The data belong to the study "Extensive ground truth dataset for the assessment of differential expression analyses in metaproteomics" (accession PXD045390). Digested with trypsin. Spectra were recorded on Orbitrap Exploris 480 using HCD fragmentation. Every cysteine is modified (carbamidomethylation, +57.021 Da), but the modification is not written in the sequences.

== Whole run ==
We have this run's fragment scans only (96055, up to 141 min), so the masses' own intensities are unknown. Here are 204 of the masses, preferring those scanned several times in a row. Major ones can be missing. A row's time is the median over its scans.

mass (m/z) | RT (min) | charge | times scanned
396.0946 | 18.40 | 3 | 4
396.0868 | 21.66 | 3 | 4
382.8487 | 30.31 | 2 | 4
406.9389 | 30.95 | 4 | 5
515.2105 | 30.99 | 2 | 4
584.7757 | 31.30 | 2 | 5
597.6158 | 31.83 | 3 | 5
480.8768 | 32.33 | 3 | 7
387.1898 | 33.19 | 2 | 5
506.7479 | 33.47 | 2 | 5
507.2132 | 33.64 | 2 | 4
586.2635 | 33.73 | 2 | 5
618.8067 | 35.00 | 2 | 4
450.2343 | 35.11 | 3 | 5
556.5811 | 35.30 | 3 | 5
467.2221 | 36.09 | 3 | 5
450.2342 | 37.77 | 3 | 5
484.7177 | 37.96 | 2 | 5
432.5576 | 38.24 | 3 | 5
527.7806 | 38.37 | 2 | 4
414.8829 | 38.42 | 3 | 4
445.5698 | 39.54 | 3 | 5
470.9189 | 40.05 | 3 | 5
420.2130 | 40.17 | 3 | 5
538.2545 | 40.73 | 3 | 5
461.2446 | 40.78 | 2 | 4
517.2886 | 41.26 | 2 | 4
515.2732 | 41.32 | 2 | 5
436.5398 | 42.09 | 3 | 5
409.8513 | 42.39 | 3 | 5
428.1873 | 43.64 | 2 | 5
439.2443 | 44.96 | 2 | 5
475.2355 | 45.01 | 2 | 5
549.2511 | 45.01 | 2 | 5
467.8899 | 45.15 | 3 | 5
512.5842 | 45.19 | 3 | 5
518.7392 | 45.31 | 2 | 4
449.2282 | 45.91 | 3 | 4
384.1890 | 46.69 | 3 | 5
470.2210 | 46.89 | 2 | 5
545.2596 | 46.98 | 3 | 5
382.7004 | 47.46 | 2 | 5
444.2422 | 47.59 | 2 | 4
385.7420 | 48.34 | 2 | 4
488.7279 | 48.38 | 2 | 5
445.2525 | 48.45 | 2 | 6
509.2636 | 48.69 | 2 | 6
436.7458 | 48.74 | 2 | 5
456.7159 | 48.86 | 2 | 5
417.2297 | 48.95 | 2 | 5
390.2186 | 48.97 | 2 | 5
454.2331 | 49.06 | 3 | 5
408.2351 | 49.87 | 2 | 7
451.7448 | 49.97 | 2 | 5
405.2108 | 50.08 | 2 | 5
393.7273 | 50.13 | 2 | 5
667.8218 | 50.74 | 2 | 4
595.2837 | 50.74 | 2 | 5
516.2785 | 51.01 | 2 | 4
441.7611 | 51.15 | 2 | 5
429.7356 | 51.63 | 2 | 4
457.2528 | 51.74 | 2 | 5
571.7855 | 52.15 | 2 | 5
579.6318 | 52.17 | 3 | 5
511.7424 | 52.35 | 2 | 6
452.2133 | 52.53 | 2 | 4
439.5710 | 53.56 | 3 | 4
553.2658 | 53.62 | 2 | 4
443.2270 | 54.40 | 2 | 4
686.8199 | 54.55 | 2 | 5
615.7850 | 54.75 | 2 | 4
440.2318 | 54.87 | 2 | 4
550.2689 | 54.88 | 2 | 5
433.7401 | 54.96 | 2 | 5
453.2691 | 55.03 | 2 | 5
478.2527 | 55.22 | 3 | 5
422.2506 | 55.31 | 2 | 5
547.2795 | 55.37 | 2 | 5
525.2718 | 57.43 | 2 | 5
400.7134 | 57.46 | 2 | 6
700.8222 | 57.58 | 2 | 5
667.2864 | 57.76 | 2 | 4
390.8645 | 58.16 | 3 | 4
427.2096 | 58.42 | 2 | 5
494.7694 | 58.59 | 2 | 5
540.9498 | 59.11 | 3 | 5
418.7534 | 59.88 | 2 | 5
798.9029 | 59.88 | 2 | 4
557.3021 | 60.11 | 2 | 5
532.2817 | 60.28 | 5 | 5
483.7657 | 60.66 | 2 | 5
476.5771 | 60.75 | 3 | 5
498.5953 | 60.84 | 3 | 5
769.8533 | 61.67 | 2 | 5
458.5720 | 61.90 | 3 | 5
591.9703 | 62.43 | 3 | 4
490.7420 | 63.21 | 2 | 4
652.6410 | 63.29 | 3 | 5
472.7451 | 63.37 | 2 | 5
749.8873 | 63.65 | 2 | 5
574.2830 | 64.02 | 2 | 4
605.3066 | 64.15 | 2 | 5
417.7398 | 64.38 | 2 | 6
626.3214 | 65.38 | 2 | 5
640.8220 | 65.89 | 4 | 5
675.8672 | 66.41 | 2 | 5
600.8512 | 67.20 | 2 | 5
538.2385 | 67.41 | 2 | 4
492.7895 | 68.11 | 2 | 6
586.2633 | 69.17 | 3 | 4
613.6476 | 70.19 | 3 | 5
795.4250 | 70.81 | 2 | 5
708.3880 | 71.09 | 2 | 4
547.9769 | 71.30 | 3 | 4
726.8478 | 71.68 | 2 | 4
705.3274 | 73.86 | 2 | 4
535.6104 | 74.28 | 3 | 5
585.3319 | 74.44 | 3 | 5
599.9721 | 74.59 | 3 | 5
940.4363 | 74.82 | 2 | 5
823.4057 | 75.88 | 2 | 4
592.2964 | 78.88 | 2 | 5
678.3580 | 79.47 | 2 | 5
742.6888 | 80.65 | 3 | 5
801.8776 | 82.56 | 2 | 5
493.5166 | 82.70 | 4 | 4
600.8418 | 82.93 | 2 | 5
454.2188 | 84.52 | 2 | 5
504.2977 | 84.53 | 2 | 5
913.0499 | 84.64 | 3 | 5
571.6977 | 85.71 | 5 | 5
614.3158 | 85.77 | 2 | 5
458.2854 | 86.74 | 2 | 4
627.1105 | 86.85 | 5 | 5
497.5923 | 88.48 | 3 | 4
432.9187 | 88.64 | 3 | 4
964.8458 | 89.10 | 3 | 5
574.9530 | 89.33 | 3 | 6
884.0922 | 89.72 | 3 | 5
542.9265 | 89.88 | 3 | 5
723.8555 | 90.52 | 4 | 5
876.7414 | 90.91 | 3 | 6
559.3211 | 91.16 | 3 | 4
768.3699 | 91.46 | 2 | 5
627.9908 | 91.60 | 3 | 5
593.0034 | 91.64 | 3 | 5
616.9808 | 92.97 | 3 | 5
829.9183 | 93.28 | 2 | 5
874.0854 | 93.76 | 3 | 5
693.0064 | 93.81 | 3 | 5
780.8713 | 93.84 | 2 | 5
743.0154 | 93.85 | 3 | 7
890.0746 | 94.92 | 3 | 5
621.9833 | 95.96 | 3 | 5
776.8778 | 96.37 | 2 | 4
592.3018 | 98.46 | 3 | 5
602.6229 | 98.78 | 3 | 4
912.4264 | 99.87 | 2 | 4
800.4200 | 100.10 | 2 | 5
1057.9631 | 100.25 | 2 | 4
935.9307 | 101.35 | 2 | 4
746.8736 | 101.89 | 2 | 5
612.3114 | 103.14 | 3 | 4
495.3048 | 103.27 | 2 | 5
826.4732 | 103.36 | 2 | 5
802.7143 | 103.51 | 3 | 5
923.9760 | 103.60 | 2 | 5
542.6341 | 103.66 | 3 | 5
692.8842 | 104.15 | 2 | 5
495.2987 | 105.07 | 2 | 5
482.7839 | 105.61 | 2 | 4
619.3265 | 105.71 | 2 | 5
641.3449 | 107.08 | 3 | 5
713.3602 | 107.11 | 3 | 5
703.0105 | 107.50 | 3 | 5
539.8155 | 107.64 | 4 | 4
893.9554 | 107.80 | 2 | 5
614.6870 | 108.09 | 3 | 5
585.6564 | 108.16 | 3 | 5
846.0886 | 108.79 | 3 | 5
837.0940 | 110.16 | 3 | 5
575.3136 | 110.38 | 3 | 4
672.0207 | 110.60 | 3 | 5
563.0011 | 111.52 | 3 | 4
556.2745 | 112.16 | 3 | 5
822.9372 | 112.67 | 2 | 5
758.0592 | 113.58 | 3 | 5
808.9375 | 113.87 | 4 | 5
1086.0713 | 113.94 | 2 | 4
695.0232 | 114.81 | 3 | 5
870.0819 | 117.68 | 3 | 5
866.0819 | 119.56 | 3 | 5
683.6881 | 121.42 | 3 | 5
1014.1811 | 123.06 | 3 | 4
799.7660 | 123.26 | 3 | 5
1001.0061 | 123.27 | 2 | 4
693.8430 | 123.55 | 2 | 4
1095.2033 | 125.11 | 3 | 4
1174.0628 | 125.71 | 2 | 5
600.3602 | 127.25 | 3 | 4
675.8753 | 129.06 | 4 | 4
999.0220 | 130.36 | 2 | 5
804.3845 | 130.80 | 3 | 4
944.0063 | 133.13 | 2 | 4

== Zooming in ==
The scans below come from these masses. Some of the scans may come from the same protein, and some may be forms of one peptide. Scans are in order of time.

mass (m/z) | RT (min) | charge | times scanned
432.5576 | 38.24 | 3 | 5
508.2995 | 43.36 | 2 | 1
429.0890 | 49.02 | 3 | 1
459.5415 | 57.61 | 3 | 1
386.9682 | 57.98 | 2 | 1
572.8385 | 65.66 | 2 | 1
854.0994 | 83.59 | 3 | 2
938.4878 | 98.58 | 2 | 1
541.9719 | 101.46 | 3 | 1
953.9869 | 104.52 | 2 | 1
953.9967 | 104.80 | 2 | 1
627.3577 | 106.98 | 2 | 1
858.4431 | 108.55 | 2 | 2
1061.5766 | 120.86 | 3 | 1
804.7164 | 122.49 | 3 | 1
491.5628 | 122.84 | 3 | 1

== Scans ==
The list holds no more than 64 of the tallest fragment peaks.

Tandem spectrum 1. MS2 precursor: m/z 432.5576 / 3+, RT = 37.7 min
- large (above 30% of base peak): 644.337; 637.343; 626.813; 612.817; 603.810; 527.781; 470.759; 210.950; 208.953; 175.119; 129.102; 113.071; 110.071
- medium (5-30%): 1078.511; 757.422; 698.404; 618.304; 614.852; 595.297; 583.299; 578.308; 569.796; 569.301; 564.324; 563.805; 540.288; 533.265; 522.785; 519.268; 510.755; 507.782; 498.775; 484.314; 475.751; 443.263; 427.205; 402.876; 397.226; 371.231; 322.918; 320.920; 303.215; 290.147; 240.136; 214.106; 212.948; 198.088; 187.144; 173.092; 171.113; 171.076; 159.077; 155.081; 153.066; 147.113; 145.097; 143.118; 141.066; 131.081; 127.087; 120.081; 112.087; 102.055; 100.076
Annotation: no ion series assigned
Match: no peptide assigned

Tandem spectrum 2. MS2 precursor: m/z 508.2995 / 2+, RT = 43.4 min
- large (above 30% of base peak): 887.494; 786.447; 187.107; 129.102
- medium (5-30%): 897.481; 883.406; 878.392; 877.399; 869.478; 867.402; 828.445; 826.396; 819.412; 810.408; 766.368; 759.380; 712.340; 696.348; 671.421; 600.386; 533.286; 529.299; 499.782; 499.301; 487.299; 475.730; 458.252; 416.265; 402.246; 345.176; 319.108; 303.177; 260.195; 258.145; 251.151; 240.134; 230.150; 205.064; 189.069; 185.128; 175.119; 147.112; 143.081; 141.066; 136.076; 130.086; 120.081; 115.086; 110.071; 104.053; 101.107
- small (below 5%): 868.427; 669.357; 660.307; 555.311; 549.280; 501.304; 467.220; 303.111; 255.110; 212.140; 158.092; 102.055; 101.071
Annotation:
ion	m/z
y1+	175.119
y4+	416.265
y5+	487.299
y6+	600.386
y7+	671.421
y8+	786.447
y9+	887.494
b2+	230.150
b3+	345.176
b5+	529.299
y1-NH3+	158.092
y9-H2O+	869.478
b2-H2O+	212.140
a1+	101.107
a5+	501.304
prec-NH3++	499.782
Match: KTDAIAGALR [high]
From: DeoR family transcriptional regulator (RL2716, Q1MFR8, Rhizobium johnstonii)
Probably co-isolated: M[Oxidation]GNYMVQR (2+), giving b2+ 205.064, y2+ 303.177, b3+ 319.108, y3+ 402.246, y4+ 533.286, y5+ 696.348

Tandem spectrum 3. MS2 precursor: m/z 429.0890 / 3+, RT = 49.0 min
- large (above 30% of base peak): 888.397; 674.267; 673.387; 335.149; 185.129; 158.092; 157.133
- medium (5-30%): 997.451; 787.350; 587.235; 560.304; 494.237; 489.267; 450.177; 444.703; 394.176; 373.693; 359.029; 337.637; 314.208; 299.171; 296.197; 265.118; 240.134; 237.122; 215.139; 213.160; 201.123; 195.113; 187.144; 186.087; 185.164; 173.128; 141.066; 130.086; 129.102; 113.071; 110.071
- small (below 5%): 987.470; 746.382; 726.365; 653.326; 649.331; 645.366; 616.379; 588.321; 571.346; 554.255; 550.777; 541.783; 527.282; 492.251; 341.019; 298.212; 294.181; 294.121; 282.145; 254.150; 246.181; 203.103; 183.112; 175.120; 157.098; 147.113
Annotation: no ion series assigned
Match: no confident match
Seems to contain ions of: NALVTLSHDCR (3+), giving y1+ 175.120, b2+ 186.087, b3+ 299.171, y2+ 335.149, y3+ 450.177, y4+ 587.235, y5+ 674.267, y6+ 787.350, y7+ 888.397, y8+ 987.470

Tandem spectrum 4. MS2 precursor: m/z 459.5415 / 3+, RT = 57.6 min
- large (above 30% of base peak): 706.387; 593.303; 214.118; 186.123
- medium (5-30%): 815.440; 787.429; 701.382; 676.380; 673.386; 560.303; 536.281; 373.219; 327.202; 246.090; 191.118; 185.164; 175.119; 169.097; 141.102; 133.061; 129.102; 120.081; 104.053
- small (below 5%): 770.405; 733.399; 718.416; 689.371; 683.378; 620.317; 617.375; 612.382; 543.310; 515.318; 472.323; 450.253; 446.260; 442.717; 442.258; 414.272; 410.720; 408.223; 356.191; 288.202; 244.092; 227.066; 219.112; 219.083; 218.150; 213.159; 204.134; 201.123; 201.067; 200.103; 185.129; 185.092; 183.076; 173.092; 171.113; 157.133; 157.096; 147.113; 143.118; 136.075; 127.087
Annotation: no ion series assigned
Match: not identified

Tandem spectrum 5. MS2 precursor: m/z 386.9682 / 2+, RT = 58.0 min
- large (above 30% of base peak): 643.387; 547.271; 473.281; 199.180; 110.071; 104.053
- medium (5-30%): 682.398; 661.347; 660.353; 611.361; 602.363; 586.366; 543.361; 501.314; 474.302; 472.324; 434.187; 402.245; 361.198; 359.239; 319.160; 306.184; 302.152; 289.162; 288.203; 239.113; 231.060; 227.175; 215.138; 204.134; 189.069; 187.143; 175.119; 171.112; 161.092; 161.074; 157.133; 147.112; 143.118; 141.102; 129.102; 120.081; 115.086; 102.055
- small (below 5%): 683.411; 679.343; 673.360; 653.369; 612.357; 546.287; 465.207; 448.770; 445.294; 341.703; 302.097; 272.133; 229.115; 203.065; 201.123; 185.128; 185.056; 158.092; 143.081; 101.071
Annotation: no ion series assigned
Match: no confident match
Seems to contain ions of: MGLALNR (2+), giving y1+ 175.119, b2+ 189.069, y2+ 289.162, b3+ 302.152, y3+ 402.245, y4+ 473.281, y5+ 586.366, y6+ 643.387

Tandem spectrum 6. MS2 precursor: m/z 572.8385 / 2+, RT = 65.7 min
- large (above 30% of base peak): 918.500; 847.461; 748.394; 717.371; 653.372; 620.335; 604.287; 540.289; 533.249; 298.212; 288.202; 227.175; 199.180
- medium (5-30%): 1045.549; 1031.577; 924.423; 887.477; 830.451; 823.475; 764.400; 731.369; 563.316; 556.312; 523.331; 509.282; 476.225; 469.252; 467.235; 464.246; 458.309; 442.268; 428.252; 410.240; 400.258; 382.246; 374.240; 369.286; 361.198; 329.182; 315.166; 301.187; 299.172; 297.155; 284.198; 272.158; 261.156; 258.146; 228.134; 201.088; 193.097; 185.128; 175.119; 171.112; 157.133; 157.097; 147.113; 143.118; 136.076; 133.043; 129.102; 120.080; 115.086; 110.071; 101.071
Annotation:
ion	m/z
y1+	175.119
y4+	464.246
y5+	563.316
y6+	620.335
y7+	748.394
y8+	847.461
y9+	918.500
y10+	1031.577
b2+	227.175
b3+	298.212
y7-NH3+	731.369
a2+	199.180
internal AV-CO	143.118
internal LA-CO	157.133
internal AV	171.112
internal LA	185.128
internal VQ	228.134
internal LAV	284.198
internal AVQ	299.172
imm. Q	101.071
Match: LLAVQGVTTSR [high]
From: DeoR family transcriptional regulator (RL2716, Q1MFR8, Rhizobium johnstonii)
Probably co-isolated: VGTGIIAGGPM[Oxidation]R (2+), giving b2+ 157.097, b3+ 258.146, b4+ 315.166, b5+ 428.252, y4+ 476.225, y5+ 533.249, y6+ 604.287, y7+ 717.371, y8+ 830.451, y9+ 887.477, y11+ 1045.549

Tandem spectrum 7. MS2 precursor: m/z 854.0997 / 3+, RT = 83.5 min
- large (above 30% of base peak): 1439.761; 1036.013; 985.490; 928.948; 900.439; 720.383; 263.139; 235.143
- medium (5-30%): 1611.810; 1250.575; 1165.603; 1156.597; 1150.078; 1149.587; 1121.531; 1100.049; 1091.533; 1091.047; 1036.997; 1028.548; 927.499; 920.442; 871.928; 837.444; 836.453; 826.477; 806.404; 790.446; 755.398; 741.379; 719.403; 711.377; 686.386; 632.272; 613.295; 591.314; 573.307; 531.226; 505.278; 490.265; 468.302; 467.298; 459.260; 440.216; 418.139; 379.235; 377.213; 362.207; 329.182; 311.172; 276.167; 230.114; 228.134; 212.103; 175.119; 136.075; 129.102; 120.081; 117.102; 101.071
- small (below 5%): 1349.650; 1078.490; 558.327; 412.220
Annotation:
ion	m/z
y1+	175.119
y2+	276.167
y3+	377.213
y6+	719.403
y7+	790.446
y8+	927.499
y9+	1028.548
y10+	1156.597
y13+	1439.761
y13++	720.383
y15+	1611.810
y15++	806.404
y16++	871.928
y17++	900.439
y18++	928.948
y19++	985.490
y21++	1100.049
y22++	1149.587
b2+	263.139
b3+	362.207
b4+	490.265
b5+	591.314
b11+	1121.531
y13-H2O++	711.377
y18-NH3++	920.442
y21-H2O++	1091.047
y21-NH3++	1091.533
b5-H2O+	573.307
b6-H2O+	686.386
a2+	235.143
internal QT-H2O	212.103
internal VQ	228.134
internal QT	230.114
internal VQT-H2O	311.172
internal VQT	329.182
internal PSVQ	412.220
imm. Q	101.071
imm. Y	136.075
y22++ isotope	1150.078
Match: YVVQTLGGMGDPSVQTHATQLTTR [high]
From: DeoR family transcriptional regulator (RL2716, Q1MFR8, Rhizobium johnstonii)

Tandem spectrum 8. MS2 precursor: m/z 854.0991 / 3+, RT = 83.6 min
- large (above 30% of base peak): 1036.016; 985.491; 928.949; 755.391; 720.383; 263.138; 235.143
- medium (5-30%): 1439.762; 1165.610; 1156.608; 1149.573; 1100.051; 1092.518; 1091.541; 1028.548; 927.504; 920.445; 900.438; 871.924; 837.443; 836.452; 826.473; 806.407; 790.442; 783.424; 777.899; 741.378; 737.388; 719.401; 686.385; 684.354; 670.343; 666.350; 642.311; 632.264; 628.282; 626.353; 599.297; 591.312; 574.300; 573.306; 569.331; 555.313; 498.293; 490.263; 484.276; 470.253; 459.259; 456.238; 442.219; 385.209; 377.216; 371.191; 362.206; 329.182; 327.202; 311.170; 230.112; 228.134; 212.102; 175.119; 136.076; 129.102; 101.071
The same precursor as scan 7 and at about the same time. Shared peaks include scan 7's y13++, y15++, y16++, y17++, y18++, y19++, y21++ and y22++.
Annotation:
ion	m/z
y1+	175.119
y3+	377.216
y6+	719.401
y7+	790.442
y8+	927.504
y9+	1028.548
y10+	1156.608
y13+	1439.762
y13++	720.383
y14++	777.899
y15++	806.407
y16++	871.924
y17++	900.438
y18++	928.949
y19++	985.491
y21++	1100.051
y22++	1149.573
b2+	263.138
b3+	362.206
b4+	490.263
b5+	591.312
y18-NH3++	920.445
y21-NH3++	1091.541
b5-H2O+	573.306
b6-H2O+	686.385
a2+	235.143
internal QT-H2O	212.102
internal VQ	228.134
internal QT	230.112
internal VQT-H2O	311.170
internal VVQ	327.202
internal VQT	329.182
imm. Q	101.071
imm. Y	136.076
Match: YVVQTLGGMGDPSVQTHATQLTTR [high]
From: DeoR family transcriptional regulator (RL2716, Q1MFR8, Rhizobium johnstonii)

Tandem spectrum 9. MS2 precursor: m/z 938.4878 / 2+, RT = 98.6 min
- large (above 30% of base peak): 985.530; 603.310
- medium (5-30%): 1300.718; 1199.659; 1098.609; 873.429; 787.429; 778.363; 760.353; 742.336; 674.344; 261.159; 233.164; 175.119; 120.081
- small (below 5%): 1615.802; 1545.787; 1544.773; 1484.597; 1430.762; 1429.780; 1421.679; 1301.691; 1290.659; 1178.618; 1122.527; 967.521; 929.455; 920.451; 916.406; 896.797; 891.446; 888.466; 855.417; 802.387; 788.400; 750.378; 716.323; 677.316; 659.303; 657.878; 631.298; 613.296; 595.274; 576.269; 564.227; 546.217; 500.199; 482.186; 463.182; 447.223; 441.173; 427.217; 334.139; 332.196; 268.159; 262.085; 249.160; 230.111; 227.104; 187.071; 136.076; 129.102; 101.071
Annotation:
ion	m/z
y7+	603.310
y8+	674.344
y9+	787.429
y10+	888.466
y11+	985.530
y12+	1098.609
y13+	1199.659
y14+	1300.718
y16+	1544.773
y17+	1615.802
b2+	261.159
b3+	332.196
b4+	447.223
b5+	576.269
b6+	677.316
b7+	778.363
b8+	891.446
y1-H2O+	129.102
y11-H2O+	967.521
b6-H2O+	659.303
b7-H2O+	760.353
b8-H2O+	873.429
a2+	233.164
internal AD	187.071
internal FAD	334.139
internal FADE	463.182
imm. F	120.081
y16+ isotope	1545.787
Match: IFADETTLPTLAPGSGSAK [high]
From: Transposase protein (tnpC, Q1M9P2, Rhizobium johnstonii)

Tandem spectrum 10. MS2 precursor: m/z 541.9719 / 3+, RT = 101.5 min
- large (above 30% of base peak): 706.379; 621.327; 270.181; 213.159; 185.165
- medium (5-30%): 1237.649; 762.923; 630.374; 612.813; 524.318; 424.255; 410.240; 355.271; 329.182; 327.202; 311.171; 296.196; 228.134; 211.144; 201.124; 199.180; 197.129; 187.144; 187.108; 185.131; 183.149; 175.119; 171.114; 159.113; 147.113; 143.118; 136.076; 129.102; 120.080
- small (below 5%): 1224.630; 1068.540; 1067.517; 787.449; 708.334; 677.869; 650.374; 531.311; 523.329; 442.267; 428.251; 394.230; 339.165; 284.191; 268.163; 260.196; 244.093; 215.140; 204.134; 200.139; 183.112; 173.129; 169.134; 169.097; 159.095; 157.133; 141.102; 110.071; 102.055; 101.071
Annotation:
ion	m/z
y1+	175.119
y6+	787.449
y10++	621.327
y11++	677.869
y12++	706.379
y13++	762.923
b2+	213.159
b3+	270.181
y10-NH3+	1224.630
y10-NH3++	612.813
a2+	185.165
internal IG-CO	143.118
internal IG	171.114
internal LP-CO	183.149
internal LP	211.144
internal GLP	268.163
imm. E	102.055
Match: VIGLPLEDLERVDR [fairly high]
From: DeoR family transcriptional regulator (RL2716, Q1MFR8, Rhizobium johnstonii)

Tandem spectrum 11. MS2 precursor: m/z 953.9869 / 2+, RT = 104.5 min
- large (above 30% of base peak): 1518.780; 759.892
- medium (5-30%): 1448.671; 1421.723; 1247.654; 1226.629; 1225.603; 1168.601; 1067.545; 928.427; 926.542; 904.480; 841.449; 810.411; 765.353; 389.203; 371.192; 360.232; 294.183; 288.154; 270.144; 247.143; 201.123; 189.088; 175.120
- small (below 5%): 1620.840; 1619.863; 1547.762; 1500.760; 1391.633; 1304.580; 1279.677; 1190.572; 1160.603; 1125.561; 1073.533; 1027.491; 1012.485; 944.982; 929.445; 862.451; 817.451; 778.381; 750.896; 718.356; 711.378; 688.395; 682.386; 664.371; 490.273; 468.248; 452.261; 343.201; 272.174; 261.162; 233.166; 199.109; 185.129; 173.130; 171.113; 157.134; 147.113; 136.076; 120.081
Annotation:
ion	m/z
y1+	175.120
y6+	688.395
y7+	817.451
y8+	904.480
y9+	1067.545
y10+	1168.601
y11+	1225.603
y13+	1421.723
y13++	711.378
y14+	1518.780
y14++	759.892
y15++	810.411
b2+	189.088
b3+	288.154
b4+	389.203
b7+	682.386
y14-H2O+	1500.760
y14-H2O++	750.896
b3-H2O+	270.144
b4-H2O+	371.192
b5-H2O+	468.248
b7-H2O+	664.371
prec-H2O++	944.982
internal AL-CO	157.134
internal TP-CO	171.113
internal VT-CO	173.130
internal AL	185.129
internal TP	199.109
internal VT	201.123
internal PPV	294.183
imm. Y	136.076
Match: TSVTPPVGTYSELESALR [high]
From: DeoR family transcriptional regulator (RL2716, Q1MFR8, Rhizobium johnstonii)

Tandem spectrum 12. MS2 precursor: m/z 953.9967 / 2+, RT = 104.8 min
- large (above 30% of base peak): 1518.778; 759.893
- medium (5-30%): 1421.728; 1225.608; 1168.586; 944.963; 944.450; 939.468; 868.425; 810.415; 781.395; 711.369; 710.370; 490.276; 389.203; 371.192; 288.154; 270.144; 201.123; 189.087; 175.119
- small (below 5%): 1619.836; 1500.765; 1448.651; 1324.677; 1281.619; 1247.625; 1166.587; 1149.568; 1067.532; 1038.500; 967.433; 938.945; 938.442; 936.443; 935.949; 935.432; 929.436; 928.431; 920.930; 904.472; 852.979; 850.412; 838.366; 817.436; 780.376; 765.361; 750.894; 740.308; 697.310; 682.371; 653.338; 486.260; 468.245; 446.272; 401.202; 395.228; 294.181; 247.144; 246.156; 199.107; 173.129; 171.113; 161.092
Same precursor as scan 11 and at about the same time. Recurring here: scan 11's y9+, y10+, y11+, y13+, y13++, y14+, y14++ and y15++.
Annotation:
ion	m/z
y1+	175.119
y4+	446.272
y7+	817.436
y8+	904.472
y9+	1067.532
y10+	1168.586
y11+	1225.608
y12+	1324.677
y13+	1421.728
y13++	711.369
y14+	1518.778
y14++	759.893
y15+	1619.836
y15++	810.415
b2+	189.087
b3+	288.154
b4+	389.203
b5+	486.260
b7+	682.371
y14-H2O+	1500.765
y14-H2O++	750.894
b3-H2O+	270.144
b4-H2O+	371.192
b5-H2O+	468.245
a2+	161.092
internal TP-CO	171.113
internal VT-CO	173.129
internal TP	199.107
internal VT	201.123
internal PPV	294.181
internal VTPP	395.228
internal LESA	401.202
Match: TSVTPPVGTYSELESALR [high]
From: DeoR family transcriptional regulator (RL2716, Q1MFR8, Rhizobium johnstonii)

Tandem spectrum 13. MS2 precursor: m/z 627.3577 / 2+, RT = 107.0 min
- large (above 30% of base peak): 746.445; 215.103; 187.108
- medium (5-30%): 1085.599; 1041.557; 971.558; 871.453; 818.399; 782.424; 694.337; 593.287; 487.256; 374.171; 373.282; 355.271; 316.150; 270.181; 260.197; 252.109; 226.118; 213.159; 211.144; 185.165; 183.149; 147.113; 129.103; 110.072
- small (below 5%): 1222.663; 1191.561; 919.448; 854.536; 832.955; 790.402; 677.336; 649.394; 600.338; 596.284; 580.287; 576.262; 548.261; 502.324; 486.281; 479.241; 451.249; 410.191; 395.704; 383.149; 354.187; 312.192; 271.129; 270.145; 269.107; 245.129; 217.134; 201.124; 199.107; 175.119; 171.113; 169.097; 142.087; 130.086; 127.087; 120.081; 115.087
Relative to scan 10, the neutral mass is about 370.19 Da lighter. Shared peaks include that scan's b2+, b3+ and y1+.
Annotation:
ion	m/z
y1+	175.119
y7+	871.453
y9+	1041.557
b2+	213.159
b3+	270.181
a2+	185.165
Match: VIGLPLEDLER [fairly high]
From: DeoR family transcriptional regulator (RL2716, Q1MFR8, Rhizobium johnstonii)
Probably co-isolated: DVTPLMHNPQPFEILK (3+), giving y1+ 147.113, b2+ 215.103, y2+ 260.197, b3+ 316.150, y3+ 373.282, y4+ 502.324, y5+ 649.394, y6+ 746.445, y8+ 971.558, y9+ 1085.599, y10+ 1222.663

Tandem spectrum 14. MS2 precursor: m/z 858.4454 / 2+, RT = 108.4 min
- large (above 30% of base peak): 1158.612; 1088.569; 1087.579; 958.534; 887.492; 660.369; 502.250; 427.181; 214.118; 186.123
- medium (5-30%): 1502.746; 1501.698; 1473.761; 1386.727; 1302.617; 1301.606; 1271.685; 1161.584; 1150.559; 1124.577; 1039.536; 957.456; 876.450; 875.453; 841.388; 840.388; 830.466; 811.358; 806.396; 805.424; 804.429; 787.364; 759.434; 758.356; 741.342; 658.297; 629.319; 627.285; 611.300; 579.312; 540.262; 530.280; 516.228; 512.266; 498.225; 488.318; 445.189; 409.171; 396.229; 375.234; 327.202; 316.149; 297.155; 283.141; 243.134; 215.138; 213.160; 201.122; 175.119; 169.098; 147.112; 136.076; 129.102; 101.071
Annotation:
ion	m/z
y1+	175.119
y3+	375.234
y4+	488.318
y6+	660.369
y7+	759.434
y8+	830.466
y9+	887.492
y10+	958.534
y11+	1087.579
y12+	1158.612
y13+	1271.685
y14+	1386.727
y15+	1473.761
b2+	243.134
b4+	445.189
b6+	629.319
b7+	758.356
b10+	957.456
b4-H2O+	427.181
b5-H2O+	540.262
b6-H2O+	611.300
a2+	215.138
internal LS	201.122
internal LSD	316.149
Match: ELSDLAEAGAVGDISLR [high]
From: DeoR family transcriptional regulator (RL2716, Q1MFR8, Rhizobium johnstonii)

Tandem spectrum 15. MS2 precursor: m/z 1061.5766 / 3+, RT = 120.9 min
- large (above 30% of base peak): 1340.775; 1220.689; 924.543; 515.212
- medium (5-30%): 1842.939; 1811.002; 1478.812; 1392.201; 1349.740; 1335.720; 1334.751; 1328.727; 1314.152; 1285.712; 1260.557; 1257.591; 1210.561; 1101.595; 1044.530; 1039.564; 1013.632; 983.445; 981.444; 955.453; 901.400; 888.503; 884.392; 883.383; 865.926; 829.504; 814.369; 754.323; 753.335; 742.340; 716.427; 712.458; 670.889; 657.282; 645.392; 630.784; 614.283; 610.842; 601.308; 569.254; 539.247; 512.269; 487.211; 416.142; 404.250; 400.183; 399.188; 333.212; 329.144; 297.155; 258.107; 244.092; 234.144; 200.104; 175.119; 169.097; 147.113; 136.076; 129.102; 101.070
Annotation:
ion	m/z
y1+	147.113
y2+	234.144
y3+	333.212
y4+	404.250
y6+	645.392
y7+	716.427
y8+	829.504
y10+	1013.632
y13+	1340.775
y13++	670.889
y27++	1334.751
b2+	244.092
b4+	416.142
b5+	515.212
b6+	614.283
b7+	742.340
b10+	955.453
b19+	1842.939
y1-H2O+	129.102
a5+	487.211
internal PTEA	399.188
internal PTEAL	512.269
imm. Q	101.070
Match: NEDGVVQAAAPAHIIEGGIPTEALLAQIAVSK [fairly high]
From: Transposase protein (tnpC, Q1M9P2, Rhizobium johnstonii)

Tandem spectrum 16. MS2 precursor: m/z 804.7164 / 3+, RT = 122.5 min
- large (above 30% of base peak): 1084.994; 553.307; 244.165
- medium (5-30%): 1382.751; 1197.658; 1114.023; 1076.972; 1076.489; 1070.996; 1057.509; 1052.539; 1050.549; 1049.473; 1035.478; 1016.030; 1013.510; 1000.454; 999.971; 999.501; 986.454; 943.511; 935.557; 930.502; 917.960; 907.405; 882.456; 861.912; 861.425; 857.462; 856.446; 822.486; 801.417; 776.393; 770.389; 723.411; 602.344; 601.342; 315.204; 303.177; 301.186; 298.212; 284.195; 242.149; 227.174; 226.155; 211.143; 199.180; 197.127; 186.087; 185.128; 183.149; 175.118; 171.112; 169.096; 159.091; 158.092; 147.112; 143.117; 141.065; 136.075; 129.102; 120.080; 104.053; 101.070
Annotation: no ion series assigned
Match: unassigned

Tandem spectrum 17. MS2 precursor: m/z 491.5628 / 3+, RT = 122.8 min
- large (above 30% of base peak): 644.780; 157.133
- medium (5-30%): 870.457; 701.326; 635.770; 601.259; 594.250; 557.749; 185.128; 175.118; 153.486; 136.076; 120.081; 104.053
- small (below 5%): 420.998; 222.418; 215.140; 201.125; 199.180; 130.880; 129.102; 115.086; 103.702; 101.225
Annotation: no ion series assigned
Match: none found

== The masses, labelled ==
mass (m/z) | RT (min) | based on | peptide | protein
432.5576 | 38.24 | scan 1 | unknown | -
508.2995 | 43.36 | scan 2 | KTDAIAGALR | DeoR family transcriptional regulator (Q1MFR8)
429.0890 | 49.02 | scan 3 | unknown | -
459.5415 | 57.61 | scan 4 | unknown | -
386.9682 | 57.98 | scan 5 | unknown | -
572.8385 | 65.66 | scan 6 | LLAVQGVTTSR | DeoR family transcriptional regulator (Q1MFR8)
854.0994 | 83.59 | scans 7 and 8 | YVVQTLGGMGDPSVQTHATQLTTR | DeoR family transcriptional regulator (Q1MFR8)
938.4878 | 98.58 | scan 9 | IFADETTLPTLAPGSGSAK | tnpC
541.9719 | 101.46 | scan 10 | VIGLPLEDLERVDR | DeoR family transcriptional regulator (Q1MFR8)
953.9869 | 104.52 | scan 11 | TSVTPPVGTYSELESALR | DeoR family transcriptional regulator (Q1MFR8)
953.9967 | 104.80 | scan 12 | TSVTPPVGTYSELESALR | DeoR family transcriptional regulator (Q1MFR8)
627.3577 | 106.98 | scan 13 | VIGLPLEDLER | DeoR family transcriptional regulator (Q1MFR8)
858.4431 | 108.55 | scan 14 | ELSDLAEAGAVGDISLR | DeoR family transcriptional regulator (Q1MFR8)
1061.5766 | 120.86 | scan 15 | NEDGVVQAAAPAHIIEGGIPTEALLAQIAVSK | tnpC
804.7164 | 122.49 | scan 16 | unknown | -
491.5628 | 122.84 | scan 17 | unknown | -

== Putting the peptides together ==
- Scans 2, 6, 7, 8, 10, 11, 12, 13 and 14: 7 peptides of DeoR family transcriptional regulator (RL2716, Q1MFR8, Rhizobium johnstonii). These scans cover residues 53-70, 139-162, 173-183, 232-248, 265-278 and 288-297 of its 316 residues.
- Scans 9 and 15: 2 peptides of Transposase protein (tnpC, Q1M9P2, Rhizobium johnstonii). These scans cover residues 175-206 and 260-278 of its 530 residues.